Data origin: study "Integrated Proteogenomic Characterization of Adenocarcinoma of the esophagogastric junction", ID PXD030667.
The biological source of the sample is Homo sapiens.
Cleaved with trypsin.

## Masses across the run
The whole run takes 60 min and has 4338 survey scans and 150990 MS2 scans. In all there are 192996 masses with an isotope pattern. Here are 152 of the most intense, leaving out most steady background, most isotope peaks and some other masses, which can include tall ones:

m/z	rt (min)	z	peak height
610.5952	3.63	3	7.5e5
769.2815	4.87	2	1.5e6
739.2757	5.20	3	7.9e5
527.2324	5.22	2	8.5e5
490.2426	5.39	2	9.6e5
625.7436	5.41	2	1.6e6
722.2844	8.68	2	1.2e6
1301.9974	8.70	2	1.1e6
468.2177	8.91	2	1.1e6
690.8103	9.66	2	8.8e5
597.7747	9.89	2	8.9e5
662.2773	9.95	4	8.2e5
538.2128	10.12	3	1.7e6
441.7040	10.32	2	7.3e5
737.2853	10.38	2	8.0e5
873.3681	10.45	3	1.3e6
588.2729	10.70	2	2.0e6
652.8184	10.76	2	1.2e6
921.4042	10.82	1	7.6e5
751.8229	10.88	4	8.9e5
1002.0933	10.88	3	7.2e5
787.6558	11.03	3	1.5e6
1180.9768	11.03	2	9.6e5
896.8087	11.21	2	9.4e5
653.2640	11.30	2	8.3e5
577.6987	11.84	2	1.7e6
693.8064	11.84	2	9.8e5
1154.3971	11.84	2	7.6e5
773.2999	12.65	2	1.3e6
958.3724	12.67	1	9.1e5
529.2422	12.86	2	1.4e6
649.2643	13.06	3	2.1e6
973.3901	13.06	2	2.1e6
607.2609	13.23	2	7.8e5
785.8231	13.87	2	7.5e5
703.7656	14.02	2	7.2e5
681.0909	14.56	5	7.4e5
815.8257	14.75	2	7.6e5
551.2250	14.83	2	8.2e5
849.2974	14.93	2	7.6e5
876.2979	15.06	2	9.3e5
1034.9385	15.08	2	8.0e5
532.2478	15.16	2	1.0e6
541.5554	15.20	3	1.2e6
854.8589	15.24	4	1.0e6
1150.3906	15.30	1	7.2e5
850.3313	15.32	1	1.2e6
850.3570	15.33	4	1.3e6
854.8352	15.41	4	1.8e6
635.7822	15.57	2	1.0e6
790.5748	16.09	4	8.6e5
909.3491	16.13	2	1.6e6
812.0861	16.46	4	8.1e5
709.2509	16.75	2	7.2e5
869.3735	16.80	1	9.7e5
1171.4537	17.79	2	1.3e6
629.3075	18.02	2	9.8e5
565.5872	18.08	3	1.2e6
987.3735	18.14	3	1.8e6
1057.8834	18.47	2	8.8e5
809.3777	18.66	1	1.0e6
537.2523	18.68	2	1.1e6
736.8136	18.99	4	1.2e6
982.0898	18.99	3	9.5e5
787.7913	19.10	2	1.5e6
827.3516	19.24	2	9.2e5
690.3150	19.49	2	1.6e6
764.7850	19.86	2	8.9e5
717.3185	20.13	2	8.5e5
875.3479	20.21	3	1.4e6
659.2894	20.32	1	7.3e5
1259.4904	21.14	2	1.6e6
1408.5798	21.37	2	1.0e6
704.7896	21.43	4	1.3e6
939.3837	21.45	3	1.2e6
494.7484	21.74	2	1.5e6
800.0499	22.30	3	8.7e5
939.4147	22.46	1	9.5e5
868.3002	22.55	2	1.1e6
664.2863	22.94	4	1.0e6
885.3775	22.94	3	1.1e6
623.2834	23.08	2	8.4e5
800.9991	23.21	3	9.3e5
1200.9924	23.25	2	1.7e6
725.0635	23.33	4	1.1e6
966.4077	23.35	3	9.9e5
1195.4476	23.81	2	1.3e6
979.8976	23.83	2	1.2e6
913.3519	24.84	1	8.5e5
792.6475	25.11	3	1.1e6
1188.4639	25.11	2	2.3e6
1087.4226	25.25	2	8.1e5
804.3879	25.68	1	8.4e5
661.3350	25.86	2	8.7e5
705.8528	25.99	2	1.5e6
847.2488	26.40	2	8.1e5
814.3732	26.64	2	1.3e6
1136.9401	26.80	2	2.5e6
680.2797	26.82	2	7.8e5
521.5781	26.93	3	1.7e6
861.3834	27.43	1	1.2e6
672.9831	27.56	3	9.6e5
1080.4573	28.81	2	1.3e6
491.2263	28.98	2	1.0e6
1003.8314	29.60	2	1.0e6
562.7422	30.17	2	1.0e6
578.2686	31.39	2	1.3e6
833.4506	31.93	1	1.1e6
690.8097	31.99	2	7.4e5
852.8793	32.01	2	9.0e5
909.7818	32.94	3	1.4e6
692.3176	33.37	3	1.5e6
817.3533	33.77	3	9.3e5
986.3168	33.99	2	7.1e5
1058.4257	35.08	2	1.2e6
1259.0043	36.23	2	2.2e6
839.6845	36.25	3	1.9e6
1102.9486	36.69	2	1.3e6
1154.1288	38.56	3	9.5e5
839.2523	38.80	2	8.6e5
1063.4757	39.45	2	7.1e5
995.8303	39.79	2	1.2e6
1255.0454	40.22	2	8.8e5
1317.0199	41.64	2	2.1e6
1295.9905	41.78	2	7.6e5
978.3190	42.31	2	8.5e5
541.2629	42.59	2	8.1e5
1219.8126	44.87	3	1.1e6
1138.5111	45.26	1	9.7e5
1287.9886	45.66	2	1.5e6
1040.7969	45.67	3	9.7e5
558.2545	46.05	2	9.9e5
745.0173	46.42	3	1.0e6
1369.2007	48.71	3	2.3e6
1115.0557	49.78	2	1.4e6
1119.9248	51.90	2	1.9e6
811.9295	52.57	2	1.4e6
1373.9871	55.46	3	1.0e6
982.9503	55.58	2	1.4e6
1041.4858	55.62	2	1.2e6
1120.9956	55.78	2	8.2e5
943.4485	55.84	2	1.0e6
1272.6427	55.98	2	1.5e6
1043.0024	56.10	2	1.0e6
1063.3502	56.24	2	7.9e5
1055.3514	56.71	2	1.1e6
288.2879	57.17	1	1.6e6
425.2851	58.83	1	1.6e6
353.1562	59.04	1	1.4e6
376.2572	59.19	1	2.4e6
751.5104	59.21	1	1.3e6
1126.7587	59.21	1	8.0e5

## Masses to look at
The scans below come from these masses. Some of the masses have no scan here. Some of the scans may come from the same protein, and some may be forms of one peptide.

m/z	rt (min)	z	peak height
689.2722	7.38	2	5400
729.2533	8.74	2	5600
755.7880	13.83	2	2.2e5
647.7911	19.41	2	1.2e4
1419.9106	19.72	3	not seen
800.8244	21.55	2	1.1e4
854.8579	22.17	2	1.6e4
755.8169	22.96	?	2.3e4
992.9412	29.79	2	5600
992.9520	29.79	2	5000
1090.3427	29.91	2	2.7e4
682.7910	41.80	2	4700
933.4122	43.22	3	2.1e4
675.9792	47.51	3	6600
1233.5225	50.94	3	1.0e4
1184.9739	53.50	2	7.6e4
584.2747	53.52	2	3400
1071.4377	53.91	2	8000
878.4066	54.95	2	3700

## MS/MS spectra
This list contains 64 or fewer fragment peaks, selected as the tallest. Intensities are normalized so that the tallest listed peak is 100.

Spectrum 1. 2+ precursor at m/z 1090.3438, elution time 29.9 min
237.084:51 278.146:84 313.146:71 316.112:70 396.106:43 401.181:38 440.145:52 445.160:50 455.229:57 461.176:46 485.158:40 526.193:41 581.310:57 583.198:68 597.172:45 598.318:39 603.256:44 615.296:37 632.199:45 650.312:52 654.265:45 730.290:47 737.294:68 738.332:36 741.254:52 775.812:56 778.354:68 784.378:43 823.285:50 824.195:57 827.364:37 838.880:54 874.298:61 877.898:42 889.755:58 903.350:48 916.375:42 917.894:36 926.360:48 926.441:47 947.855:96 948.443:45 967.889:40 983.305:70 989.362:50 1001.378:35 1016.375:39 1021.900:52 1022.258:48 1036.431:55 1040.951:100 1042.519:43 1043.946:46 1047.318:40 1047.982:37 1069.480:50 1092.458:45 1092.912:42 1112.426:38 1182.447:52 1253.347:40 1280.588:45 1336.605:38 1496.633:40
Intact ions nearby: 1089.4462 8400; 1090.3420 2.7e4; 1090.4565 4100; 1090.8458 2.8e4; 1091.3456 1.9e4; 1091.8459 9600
Rank 1: no peptide assigned

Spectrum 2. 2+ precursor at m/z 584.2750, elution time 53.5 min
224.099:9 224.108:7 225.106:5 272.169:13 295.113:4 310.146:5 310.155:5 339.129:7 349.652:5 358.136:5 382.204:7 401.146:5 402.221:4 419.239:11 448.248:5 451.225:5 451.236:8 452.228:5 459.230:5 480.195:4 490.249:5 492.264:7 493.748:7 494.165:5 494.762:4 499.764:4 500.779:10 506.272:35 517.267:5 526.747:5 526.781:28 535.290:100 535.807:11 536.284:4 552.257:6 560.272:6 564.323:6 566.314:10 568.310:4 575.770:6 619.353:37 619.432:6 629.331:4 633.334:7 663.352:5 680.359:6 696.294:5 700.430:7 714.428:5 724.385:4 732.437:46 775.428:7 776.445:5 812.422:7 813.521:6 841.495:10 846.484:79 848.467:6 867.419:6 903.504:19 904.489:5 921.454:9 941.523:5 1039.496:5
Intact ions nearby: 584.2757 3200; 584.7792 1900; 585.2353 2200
Rank 1: S[Phospho]PGNLLSFPR
Reliability: high, 99%
Other possibilities: none close
Source protein: Phosphatidylinositol 5-phosphate 4-kinase type-2 beta (PIP4K2B, P78356)
Fragment ions:
224.099  b3-H3PO4
272.169  y2
382.204  internal-PGNL
419.239  y3
451.225  b5-H3PO4
492.264  y9-NH3^2
500.779  y9^2
506.272  y4
535.290  p-H3PO4^2
575.770  p-NH3^2
619.353  y5
714.428  y6-H2O
732.437  y6
846.484  y7
903.504  y8

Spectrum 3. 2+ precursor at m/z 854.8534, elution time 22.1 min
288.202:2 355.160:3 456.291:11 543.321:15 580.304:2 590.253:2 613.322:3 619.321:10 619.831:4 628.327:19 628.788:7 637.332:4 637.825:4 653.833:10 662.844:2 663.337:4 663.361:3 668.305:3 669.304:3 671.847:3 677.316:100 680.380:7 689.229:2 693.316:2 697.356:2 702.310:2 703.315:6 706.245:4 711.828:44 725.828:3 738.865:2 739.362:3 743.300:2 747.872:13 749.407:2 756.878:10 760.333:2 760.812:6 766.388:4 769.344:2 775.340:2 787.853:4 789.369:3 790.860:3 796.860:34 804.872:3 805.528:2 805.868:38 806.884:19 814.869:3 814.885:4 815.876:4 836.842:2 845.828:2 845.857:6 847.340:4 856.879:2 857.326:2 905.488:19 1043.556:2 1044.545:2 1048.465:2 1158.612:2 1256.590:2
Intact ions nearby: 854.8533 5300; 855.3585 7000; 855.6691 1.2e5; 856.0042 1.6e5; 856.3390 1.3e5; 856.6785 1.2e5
Rank 1: TSS[Phospho]PPSS[Phospho]PQHSPALR
Reliability: medium, 80%
Other possibilities: TSS[Phospho]PPS[Phospho]SPQHSPALR (very low, 15%)
Too few site-determining ions to place the modification firmly.
Source protein: PR domain zinc finger protein 2 (PRDM2, Q13029)
Fragment ions (top candidate):
288.202  y2
355.160  b4-H3PO4
456.291  y4
543.321  y5
628.327  y12-H3PO4^2
628.788  y11^2
663.361  y6-NH3
668.305  y12-H2O^2
677.316  y12^2
680.380  y6
706.245  b7-H3PO4
711.828  y13-H3PO4^2
760.812  y13^2
805.868  p-H3PO4^2
845.857  p-H2O^2
905.488  y8

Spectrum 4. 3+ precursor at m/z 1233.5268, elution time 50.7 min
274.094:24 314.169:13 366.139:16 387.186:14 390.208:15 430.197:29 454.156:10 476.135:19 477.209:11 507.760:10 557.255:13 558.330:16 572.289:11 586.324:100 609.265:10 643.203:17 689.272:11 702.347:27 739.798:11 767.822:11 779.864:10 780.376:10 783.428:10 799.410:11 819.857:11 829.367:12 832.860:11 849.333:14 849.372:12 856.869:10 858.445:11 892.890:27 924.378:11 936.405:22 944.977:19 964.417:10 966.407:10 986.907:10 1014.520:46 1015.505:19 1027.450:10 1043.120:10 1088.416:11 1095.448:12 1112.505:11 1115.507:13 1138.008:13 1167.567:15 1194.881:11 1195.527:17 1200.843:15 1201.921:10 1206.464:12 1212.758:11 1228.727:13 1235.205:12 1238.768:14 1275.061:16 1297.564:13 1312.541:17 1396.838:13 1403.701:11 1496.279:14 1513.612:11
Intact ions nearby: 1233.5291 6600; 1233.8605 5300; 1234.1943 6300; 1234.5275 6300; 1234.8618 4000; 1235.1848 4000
Rank 1: SGEELDGFEGEASSTSMISGASS[Phospho]PYQPTTEPVSQR
Reliability: very low, 30%
Other possibilities: SGEELDGFEGEASSTSMISGASSPY[Phospho]QPTTEPVSQR (very low, 10%); SGEELDGFEGEASSTSMISGAS[Phospho]SPYQPTTEPVSQR (very low, 5%)
Too few site-determining ions to place the modification firmly.
Source protein: CKLF-like MARVEL transmembrane domain-containing protein 4 (CMTM4, Q8IZR5), if the peptide is right
Fragment ions (top candidate):
390.208  y3
507.760  y9^2
586.324  y5
779.864  y14-H3PO4^2
819.857  y14-H2O^2
892.890  y16^2
936.405  y17^2
1014.520  y9
1200.843  p-H3PO4^3
1275.061  y24^2

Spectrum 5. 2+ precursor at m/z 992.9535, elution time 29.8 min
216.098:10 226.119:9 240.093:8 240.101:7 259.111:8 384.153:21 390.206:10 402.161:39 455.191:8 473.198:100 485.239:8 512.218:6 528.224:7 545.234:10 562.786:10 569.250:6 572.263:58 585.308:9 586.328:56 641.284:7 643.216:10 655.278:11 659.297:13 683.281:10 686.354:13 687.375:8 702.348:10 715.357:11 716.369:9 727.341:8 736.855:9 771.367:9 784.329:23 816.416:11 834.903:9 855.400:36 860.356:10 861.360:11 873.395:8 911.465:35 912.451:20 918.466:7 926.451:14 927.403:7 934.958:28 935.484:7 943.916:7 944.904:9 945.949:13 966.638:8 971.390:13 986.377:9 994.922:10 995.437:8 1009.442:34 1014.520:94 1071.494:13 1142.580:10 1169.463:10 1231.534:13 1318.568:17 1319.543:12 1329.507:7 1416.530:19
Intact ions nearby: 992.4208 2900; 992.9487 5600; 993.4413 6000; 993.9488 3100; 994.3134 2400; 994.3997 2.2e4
Rank 1: ISGASS[Phospho]PYQPTTEPVSQR
Reliability: low, 40%
Other possibilities: ISGAS[Phospho]SPYQPTTEPVSQR (very low, 30%)
Too few site-determining ions to place the modification firmly.
Source protein: CKLF-like MARVEL transmembrane domain-containing protein 4 (CMTM4, Q8IZR5), if the peptide is right
Fragment ions (top candidate):
216.098  internal-SGA
390.206  y3
485.239  b6-H3PO4
562.786  y10-H2O^2
586.328  y5
816.416  y7
873.395  b9-H3PO4
927.403  y17-H2O^2
971.390  b9
1014.520  y9
1071.494  b11-H3PO4
1142.580  y10

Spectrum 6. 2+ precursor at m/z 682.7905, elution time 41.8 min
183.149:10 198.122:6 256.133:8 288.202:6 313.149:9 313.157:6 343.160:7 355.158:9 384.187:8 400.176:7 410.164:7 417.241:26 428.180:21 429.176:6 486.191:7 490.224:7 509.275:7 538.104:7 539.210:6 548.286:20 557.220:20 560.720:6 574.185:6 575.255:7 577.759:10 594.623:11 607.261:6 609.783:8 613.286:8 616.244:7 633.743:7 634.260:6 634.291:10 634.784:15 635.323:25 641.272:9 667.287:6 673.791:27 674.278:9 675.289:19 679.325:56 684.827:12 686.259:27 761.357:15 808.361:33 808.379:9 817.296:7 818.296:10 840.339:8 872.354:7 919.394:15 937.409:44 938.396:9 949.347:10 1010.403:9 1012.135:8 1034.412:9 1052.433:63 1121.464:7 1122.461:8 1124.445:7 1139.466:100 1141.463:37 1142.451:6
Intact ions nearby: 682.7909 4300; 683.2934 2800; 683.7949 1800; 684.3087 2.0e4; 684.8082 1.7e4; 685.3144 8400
Rank 1: GS[Dehydrated]VSDEEMMELR
Reliability: fairly high, 85%
Other possibilities: none close
Source protein: Plastin-2 (LCP1, P13796)
Fragment ions:
198.122  a3
288.202  y2
313.149  b4
410.164  b5-H2O
417.241  y3
428.180  b5
539.210  b6-H2O
548.286  y4
557.220  b6
673.791  p-H2O^2
674.278  p-NH3^2
679.325  y5
686.259  b7
808.361  y6
817.296  b8
919.394  y7-H2O
937.409  y7
1034.412  y8-H2O
1052.433  y8
1121.464  y9-H2O
1122.461  y9-H2O 13C
1139.466  y9

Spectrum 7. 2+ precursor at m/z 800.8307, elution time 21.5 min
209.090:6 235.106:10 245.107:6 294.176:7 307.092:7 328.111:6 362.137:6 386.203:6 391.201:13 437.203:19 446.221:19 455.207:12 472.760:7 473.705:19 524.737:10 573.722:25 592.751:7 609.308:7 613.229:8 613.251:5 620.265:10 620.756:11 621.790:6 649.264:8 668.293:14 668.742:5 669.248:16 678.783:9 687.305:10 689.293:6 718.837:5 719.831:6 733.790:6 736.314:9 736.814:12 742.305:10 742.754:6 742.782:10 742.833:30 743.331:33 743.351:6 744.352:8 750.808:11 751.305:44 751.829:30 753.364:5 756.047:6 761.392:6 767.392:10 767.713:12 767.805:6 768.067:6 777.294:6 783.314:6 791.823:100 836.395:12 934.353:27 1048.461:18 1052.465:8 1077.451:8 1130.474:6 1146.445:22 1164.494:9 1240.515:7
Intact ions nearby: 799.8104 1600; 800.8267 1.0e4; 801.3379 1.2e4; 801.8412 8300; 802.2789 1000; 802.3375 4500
Rank 1: EPLDPDPSHS[Phospho]PSDK
Reliability: fairly high, 85%
Other possibilities: EPLDPDPS[Phospho]HSPSDK (very low, 5%)
Too few site-determining ions to place the modification firmly.
Source protein: Torsin-1A-interacting protein 2 (TOR1AIP2, Q8NFQ8)
Fragment ions (top candidate):
209.090  b2-H2O
245.107  y2-NH3
328.111  internal-DPD
437.203  b4-H2O
446.221  y4
455.207  b4
524.737  y10-H3PO4^2
573.722  y10^2
613.229  y5
678.783  b13-H3PO4^2
687.305  y13-H3PO4^2
736.314  y13^2
736.814  y13^2 13C
751.829  p-H3PO4^2
791.823  p-H2O^2
836.395  y8-H3PO4
934.353  y8
1048.461  y10-H3PO4
1146.445  y10

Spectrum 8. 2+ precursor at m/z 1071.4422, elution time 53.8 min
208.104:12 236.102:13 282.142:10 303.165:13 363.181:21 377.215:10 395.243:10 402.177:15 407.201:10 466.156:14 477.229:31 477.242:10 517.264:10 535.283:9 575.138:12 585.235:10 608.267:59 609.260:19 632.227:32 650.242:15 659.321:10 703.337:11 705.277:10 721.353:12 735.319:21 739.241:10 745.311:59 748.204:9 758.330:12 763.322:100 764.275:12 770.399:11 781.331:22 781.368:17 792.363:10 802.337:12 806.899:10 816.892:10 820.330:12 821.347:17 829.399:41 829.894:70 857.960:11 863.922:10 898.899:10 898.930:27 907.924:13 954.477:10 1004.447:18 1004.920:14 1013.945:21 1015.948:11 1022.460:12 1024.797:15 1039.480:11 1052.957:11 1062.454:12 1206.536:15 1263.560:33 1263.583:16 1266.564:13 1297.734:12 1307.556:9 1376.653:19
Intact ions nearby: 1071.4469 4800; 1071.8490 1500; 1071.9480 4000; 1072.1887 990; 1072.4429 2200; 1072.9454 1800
Rank 1: DDSS[Phospho]PPSLGPDC[Carbamidomethyl]LIMNSEK
Reliability: fairly high, 95%
Other possibilities: DDS[Phospho]SPPSLGPDC[Carbamidomethyl]LIMNSEK (very low, 5%)
Too few site-determining ions to place the modification firmly.
Source protein: PR domain zinc finger protein 2 (PRDM2, Q13029)
Fragment ions (top candidate):
282.142  internal-PPS
363.181  y3
477.229  y4
608.267  y5
703.337  y6-H2O
721.353  y6
781.331  b8-H3PO4
829.399  y15^2
829.894  y15^2 13C
863.922  y16-H3PO4^2
1004.920  y18-H2O^2
1022.460  p-H3PO4^2
1206.536  y10
1263.560  y11
1376.653  y12

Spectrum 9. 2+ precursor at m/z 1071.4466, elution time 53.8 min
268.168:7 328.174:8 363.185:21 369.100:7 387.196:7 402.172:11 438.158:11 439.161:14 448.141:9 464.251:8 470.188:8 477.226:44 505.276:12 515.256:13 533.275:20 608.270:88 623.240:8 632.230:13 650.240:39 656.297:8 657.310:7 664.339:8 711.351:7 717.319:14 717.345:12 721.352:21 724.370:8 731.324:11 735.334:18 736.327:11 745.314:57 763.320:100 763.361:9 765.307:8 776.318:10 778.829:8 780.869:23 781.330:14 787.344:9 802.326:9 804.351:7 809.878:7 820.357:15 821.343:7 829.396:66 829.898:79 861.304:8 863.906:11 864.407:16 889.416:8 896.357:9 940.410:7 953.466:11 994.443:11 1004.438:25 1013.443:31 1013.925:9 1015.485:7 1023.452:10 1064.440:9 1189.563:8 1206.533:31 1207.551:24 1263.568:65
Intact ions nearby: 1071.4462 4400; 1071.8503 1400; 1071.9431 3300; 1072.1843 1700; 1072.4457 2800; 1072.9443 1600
The same precursor as scan 8 and at about the same time. Shared peaks include that scan's y3, y4, y5, y6, y10, y11 and y15^2.
Rank 1: DDSS[Phospho]PPSLGPDC[Carbamidomethyl]LIMNSEK
Reliability: fairly high, 95%
Other possibilities: none close
Source protein: PR domain zinc finger protein 2 (PRDM2, Q13029)
Fragment ions:
363.185  y3
477.226  y4
608.270  y5
721.352  y6
780.869  y14^2
781.330  b8-H3PO4
829.396  y15^2
829.898  y15^2 13C
861.304  b8-H2O
863.906  y16-H3PO4^2
864.407  y16-H3PO4^2 13C
1013.925  y18^2
1206.533  y10
1263.568  y11

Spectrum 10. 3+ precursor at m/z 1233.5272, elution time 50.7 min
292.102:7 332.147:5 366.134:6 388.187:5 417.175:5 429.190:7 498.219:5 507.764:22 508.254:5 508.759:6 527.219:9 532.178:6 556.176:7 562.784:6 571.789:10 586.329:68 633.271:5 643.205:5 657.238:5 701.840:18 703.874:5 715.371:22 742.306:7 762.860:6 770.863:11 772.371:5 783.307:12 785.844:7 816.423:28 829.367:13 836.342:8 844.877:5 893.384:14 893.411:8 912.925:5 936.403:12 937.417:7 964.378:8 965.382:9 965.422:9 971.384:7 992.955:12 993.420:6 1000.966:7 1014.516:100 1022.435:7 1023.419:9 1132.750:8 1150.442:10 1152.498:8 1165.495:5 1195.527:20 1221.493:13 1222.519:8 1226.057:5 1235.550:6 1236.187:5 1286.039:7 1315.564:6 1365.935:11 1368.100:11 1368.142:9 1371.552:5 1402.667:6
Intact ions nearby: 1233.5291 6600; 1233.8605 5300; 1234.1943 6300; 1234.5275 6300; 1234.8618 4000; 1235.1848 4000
Rank 1: SGEELDGFEGEASSTSMISGASS[Phospho]PYQPTTEPVSQR
Reliability: low, 45%
Other possibilities: SGEELDGFEGEASSTSMISGAS[Phospho]SPYQPTTEPVSQR (very low, 15%); SGEELDGFEGEASSTSMIS[Phospho]GASSPYQPTTEPVSQR (very low, 15%); SGEELDGFEGEASSTS[Phospho]MISGASSPYQPTTEPVSQR (very low, 5%)
Too few site-determining ions to place the modification firmly.
Source protein: CKLF-like MARVEL transmembrane domain-containing protein 4 (CMTM4, Q8IZR5), if the peptide is right
Fragment ions (top candidate):
498.219  b5-H2O
507.764  y9^2
556.176  internal-S[Phospho]PYQ
562.784  y10-H2O^2
571.789  y10^2
586.329  y5
701.840  y12^2
715.371  y6
816.423  y7
936.403  y17^2
964.378  b9
965.382  b9 13C
992.955  y18^2
1014.516  y9
1150.442  b11
1152.498  y21^2
1221.493  b12
1226.057  y24-H3PO4^2
1368.100  y26^2

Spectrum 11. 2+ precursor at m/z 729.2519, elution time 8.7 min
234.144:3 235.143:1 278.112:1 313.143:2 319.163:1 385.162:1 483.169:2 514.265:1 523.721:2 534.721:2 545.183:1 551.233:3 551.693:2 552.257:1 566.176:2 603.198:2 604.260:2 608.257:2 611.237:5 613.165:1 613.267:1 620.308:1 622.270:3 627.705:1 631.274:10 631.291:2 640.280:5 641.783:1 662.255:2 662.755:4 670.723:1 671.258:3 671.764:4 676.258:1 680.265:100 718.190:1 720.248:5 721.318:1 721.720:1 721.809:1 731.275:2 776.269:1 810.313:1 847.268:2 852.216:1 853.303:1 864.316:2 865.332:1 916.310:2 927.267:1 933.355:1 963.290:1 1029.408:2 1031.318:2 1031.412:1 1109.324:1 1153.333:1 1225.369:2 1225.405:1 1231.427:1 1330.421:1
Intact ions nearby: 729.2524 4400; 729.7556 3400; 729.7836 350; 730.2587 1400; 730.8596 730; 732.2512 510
Rank 1: KSLS[Phospho]DS[Phospho]ESDDSK
Reliability: low, 40%
Other possibilities: KS[Phospho]LSDS[Phospho]ESDDSK (very low, 25%); KSLS[Phospho]DSES[Phospho]DDSK (very low, 20%); KS[Phospho]LSDSES[Phospho]DDSK (very low, 10%)
Too few site-determining ions to place the modification firmly.
Source protein: Chromobox protein homolog 3 (CBX3, Q13185)
Fragment ions (top candidate):
234.144  y2
551.233  y5
611.237  b5
613.165  y10-NH3^2
662.255  y6-H2O
680.265  y6
720.248  p-H2O^2
847.268  y7
864.316  y8-H3PO4
1031.318  y9-H3PO4
1109.324  b9
1225.369  y10-NH3
1231.427  y11-H3PO4

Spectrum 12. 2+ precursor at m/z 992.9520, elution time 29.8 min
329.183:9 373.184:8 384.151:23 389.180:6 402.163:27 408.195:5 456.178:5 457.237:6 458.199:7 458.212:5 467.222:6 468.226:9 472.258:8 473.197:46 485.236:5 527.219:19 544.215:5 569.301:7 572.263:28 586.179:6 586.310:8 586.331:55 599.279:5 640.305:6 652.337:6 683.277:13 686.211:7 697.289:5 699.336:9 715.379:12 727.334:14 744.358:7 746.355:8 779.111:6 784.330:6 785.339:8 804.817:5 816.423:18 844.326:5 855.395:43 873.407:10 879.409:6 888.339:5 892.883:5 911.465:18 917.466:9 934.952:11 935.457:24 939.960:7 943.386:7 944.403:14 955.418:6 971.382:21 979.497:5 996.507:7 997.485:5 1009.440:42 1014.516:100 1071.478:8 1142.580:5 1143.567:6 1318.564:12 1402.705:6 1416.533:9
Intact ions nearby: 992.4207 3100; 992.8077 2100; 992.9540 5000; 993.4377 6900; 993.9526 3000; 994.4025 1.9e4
Rank 1: ISGASS[Phospho]PYQPTTEPVSQR
Reliability: medium, 80%
Other possibilities: ISGAS[Phospho]SPYQPTTEPVSQR (very low, 15%)
Too few site-determining ions to place the modification firmly.
Source protein: CKLF-like MARVEL transmembrane domain-containing protein 4 (CMTM4, Q8IZR5)
Fragment ions (top candidate):
329.183  b4
373.184  y3-NH3
389.180  internal-PYQ
472.258  y4-NH3
485.236  b6-H3PO4
569.301  y5-NH3
586.331  y5
715.379  y6
785.339  y13^2
816.423  y7
855.395  y15-H2O^2
873.407  b9-H3PO4
892.883  y16^2
917.466  y8
943.386  a9
971.382  b9
996.507  y9-H2O
997.485  y9-NH3
1014.516  y9
1142.580  y10
1402.705  y12

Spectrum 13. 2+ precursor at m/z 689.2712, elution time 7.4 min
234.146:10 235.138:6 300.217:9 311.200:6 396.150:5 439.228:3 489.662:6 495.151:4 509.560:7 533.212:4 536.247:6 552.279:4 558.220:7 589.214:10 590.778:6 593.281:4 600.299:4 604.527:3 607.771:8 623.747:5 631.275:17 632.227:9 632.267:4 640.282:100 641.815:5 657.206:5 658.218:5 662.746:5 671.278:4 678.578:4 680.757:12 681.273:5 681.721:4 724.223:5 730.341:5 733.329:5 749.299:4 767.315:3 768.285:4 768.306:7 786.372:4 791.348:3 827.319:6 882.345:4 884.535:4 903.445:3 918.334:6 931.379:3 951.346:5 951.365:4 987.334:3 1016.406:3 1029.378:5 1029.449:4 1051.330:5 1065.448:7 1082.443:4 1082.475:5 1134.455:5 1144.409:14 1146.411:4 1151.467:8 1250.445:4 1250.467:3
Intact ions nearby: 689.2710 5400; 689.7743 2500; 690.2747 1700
Rank 1: KSLS[Phospho]DSESDDSK
Reliability: low, 55%
Other possibilities: KS[Phospho]LSDSESDDSK (low, 40%)
Too few site-determining ions to place the modification firmly.
Source protein: Chromobox protein homolog 3 (CBX3, Q13185)
Fragment ions (top candidate):
234.146  y2
533.212  y5-H2O
600.299  b6-H3PO4
640.282  p-H3PO4^2
680.757  p-NH3^2
749.299  y7-H2O
767.315  y7
827.319  b7
882.345  y8
951.346  y9-H3PO4
1029.378  b9
1144.409  b10
1151.467  y11-H3PO4

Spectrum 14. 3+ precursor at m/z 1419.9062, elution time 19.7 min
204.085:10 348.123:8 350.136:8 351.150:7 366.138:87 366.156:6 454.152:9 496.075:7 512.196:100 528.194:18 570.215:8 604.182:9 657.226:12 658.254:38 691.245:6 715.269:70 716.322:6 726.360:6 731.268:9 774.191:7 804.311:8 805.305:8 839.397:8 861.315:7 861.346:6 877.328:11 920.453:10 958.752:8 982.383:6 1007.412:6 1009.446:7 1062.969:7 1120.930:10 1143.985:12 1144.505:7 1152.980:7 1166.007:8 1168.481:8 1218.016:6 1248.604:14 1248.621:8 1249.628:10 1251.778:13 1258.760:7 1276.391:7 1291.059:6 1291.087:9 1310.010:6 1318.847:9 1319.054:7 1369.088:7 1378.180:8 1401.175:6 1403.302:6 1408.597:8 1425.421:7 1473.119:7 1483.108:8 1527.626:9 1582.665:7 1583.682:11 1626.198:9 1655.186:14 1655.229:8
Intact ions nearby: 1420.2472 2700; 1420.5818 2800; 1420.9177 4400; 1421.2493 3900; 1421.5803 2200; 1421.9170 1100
Rank 1: no confident match

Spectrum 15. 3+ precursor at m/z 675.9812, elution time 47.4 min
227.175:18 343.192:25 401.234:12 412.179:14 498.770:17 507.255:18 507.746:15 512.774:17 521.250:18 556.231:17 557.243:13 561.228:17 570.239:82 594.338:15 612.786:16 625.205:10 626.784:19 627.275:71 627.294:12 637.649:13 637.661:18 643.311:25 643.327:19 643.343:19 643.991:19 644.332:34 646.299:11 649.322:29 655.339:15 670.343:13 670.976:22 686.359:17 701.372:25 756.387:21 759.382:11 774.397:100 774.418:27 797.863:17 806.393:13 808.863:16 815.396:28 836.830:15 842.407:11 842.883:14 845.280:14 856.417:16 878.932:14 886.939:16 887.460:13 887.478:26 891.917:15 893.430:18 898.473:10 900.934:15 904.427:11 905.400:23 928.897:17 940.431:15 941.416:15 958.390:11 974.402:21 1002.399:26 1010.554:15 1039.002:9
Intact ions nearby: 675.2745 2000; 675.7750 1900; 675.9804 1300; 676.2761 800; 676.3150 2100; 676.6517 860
Rank 1: RWS[Phospho]DYTLHLPTGSDVAK
Reliability: fairly high, 95%
Other possibilities: none close
Source protein: Transmembrane protein 168 (TMEM168, Q9H0V1)
Fragment ions:
343.192  b2
512.774  y10^2
521.250  b8-H3PO4^2
561.228  b8-H2O^2
570.239  b8^2
625.205  b4
626.784  b9^2
643.327  p-H3PO4^3
701.372  y13^2
756.387  y8-H2O
774.397  y8
797.863  b13^2
806.393  b14-H3PO4^2
887.478  y9
904.427  b7-H3PO4
940.431  b16^2
1002.399  b7

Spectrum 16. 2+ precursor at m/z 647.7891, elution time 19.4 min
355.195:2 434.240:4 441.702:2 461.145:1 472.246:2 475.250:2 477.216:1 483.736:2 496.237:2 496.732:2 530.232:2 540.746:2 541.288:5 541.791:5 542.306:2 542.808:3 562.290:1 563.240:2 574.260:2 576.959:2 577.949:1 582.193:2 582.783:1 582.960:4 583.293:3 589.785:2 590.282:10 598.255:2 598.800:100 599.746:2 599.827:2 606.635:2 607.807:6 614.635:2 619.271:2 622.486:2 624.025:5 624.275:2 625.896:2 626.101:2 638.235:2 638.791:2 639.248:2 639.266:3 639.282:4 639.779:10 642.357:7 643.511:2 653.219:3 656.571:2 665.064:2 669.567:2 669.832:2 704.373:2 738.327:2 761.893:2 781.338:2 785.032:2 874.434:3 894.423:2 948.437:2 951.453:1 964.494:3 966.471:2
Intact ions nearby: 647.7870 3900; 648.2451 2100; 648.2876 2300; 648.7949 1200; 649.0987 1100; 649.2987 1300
Rank 1: DVDS[Phospho]RPEIQR
Reliability: high, 99%
Other possibilities: none close
Source protein: CKLF-like MARVEL transmembrane domain-containing protein 4 (CMTM4, Q8IZR5)
Fragment ions:
434.240  y7-H3PO4^2
540.746  y8^2
541.288  y9-H3PO4^2
541.791  y9-H3PO4^2 13C
590.282  y9^2
598.800  p-H3PO4^2
638.791  p-H2O^2
639.282  p-NH3^2
642.357  y5
653.219  b5
781.338  b7-H3PO4
894.423  b8-H3PO4
948.437  y7-NH3

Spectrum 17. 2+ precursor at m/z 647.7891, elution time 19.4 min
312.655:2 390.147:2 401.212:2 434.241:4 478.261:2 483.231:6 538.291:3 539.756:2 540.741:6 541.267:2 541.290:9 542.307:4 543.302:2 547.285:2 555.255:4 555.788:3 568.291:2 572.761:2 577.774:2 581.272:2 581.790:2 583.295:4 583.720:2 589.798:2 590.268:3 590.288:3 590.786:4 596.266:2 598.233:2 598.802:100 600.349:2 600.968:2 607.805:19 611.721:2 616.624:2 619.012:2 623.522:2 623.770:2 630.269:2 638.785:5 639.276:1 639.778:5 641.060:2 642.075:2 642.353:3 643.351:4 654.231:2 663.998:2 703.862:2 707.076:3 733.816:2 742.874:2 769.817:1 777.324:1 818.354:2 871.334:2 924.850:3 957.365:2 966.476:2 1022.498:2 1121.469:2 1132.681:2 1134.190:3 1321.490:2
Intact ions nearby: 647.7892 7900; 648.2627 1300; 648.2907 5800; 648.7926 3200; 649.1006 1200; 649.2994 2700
Same precursor as scan 16 and at about the same time. Recurring here: scan 16's y5, y8^2 and y9^2.
Rank 1: DVDS[Phospho]RPEIQR
Reliability: high, 99%
Other possibilities: none close
Source protein: CKLF-like MARVEL transmembrane domain-containing protein 4 (CMTM4, Q8IZR5)
Fragment ions:
434.241  y7-H3PO4^2
483.231  y7^2
540.741  y8^2
541.290  y9-H3PO4^2
555.255  b5-H3PO4
581.272  y9-H2O^2
590.288  y9^2
598.802  p-H3PO4^2
638.785  p-H2O^2
639.276  p-NH3^2
642.353  y5
1022.498  b9-H3PO4

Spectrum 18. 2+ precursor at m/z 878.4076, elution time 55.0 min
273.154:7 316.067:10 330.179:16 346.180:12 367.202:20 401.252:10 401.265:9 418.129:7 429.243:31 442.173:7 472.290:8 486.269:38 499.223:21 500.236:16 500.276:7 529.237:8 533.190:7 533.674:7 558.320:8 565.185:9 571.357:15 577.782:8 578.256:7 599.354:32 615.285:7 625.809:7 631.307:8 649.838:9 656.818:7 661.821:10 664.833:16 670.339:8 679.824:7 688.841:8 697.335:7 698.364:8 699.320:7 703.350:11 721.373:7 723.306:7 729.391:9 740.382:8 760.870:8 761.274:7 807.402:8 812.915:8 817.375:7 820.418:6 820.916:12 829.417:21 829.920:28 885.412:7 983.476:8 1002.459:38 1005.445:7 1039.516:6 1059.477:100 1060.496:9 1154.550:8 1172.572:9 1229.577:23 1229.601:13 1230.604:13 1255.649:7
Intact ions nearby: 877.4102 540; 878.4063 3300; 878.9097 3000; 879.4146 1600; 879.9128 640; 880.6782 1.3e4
Rank 1: FS[Phospho]LVGIGGQDLNEGNR
Reliability: high, 99%
Other possibilities: none close
Source protein: Plastin-2 (LCP1, P13796)
Fragment ions:
330.179  b3-H3PO4
346.180  y3
429.243  b4-H3PO4
486.269  b5-H3PO4
577.782  y11-H2O^2
599.354  b6-H3PO4
664.833  y13^2
697.335  b6
721.373  y14^2
817.375  y7
829.417  p-H3PO4^2
829.920  p-H3PO4^2 13C
1002.459  y9
1059.477  y10
1154.550  y11-H2O
1172.572  y11
1229.577  y12

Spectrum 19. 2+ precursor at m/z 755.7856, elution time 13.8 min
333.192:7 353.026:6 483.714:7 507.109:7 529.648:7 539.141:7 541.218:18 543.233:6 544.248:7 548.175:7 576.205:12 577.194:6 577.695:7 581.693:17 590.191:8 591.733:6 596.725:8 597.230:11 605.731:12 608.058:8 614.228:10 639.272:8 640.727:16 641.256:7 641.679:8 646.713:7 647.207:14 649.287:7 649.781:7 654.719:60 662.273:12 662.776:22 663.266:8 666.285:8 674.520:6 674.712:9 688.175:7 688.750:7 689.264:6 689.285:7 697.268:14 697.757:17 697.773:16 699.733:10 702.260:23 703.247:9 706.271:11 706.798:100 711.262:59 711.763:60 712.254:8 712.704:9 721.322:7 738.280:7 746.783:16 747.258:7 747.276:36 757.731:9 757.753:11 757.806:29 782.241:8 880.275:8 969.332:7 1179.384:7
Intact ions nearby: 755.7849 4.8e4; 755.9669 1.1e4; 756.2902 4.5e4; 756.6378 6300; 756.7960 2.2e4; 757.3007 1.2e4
Rank 1: HS[Phospho]DSKEDDGQEIA
Reliability: low, 45%
Other possibilities: HSDS[Phospho]KEDDGQEIA (low, 40%)
Too few site-determining ions to place the modification firmly.
Source protein: CD276 antigen (CD276, Q5ZPR3)
Fragment ions (top candidate):
541.218  b10-H3PO4^2
581.693  b10-NH3^2
590.191  b10^2
605.731  b11-H3PO4^2
654.719  b11^2
662.273  b12-H3PO4^2
666.285  b6-H3PO4
702.260  b12-H2O^2
706.798  p-H3PO4^2
711.262  b12^2
711.763  b12^2 13C
746.783  p-H2O^2
747.276  p-NH3^2
1179.384  b10

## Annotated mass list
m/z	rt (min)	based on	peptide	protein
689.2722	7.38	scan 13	KSLS[Phospho]DSESDDSK (site uncertain)	CBX3
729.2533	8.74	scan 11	KSLS[Phospho]DS[Phospho]ESDDSK (site uncertain)	CBX3
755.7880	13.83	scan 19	HS[Phospho]DSKEDDGQEIA (site uncertain)	CD276
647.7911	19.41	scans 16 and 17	DVDS[Phospho]RPEIQR	CMTM4
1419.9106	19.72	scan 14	no label	-
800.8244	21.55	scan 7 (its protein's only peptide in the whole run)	EPLDPDPSHS[Phospho]PSDK (site uncertain)	TOR1AIP2 (rests on one peptide)
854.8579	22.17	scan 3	TSS[Phospho]PPSS[Phospho]PQHSPALR (site uncertain)	PRDM2
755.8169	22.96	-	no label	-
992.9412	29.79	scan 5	ISGASS[Phospho]PYQPTTEPVSQR (only a guess)	CMTM4, if the peptide is right
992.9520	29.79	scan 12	ISGASS[Phospho]PYQPTTEPVSQR (site uncertain)	CMTM4
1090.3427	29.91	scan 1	no label	-
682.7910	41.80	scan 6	GS[Dehydrated]VSDEEMMELR	LCP1
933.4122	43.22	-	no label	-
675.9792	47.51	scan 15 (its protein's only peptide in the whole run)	RWS[Phospho]DYTLHLPTGSDVAK	TMEM168 (rests on one peptide)
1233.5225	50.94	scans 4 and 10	SGEELDGFEGEASSTSMISGASS[Phospho]PYQPTTEPVSQR (only a guess)	CMTM4, if the peptide is right
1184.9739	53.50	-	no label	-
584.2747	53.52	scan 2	S[Phospho]PGNLLSFPR	PIP4K2B
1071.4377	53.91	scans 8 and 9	DDSS[Phospho]PPSLGPDC[Carbamidomethyl]LIMNSEK	PRDM2
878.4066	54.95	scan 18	FS[Phospho]LVGIGGQDLNEGNR	LCP1

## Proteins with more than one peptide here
- Scans 3, 8 and 9: 2 peptides of PR domain zinc finger protein 2 (PRDM2, Q13029). These scans cover residues 444-462 and 737-751 of its 1718 residues.
- Scans 6 and 18: 2 peptides of Plastin-2 (LCP1, P13796). These scans cover residues 4-15 and 473-488 of its 627 residues.
- Scans 12, 16 and 17: 2 peptides of CKLF-like MARVEL transmembrane domain-containing protein 4 (CMTM4, Q8IZR5). These scans cover residues 20-37 and 196-205 of its 234 residues. Scans 4, 5 and 10 may belong here too.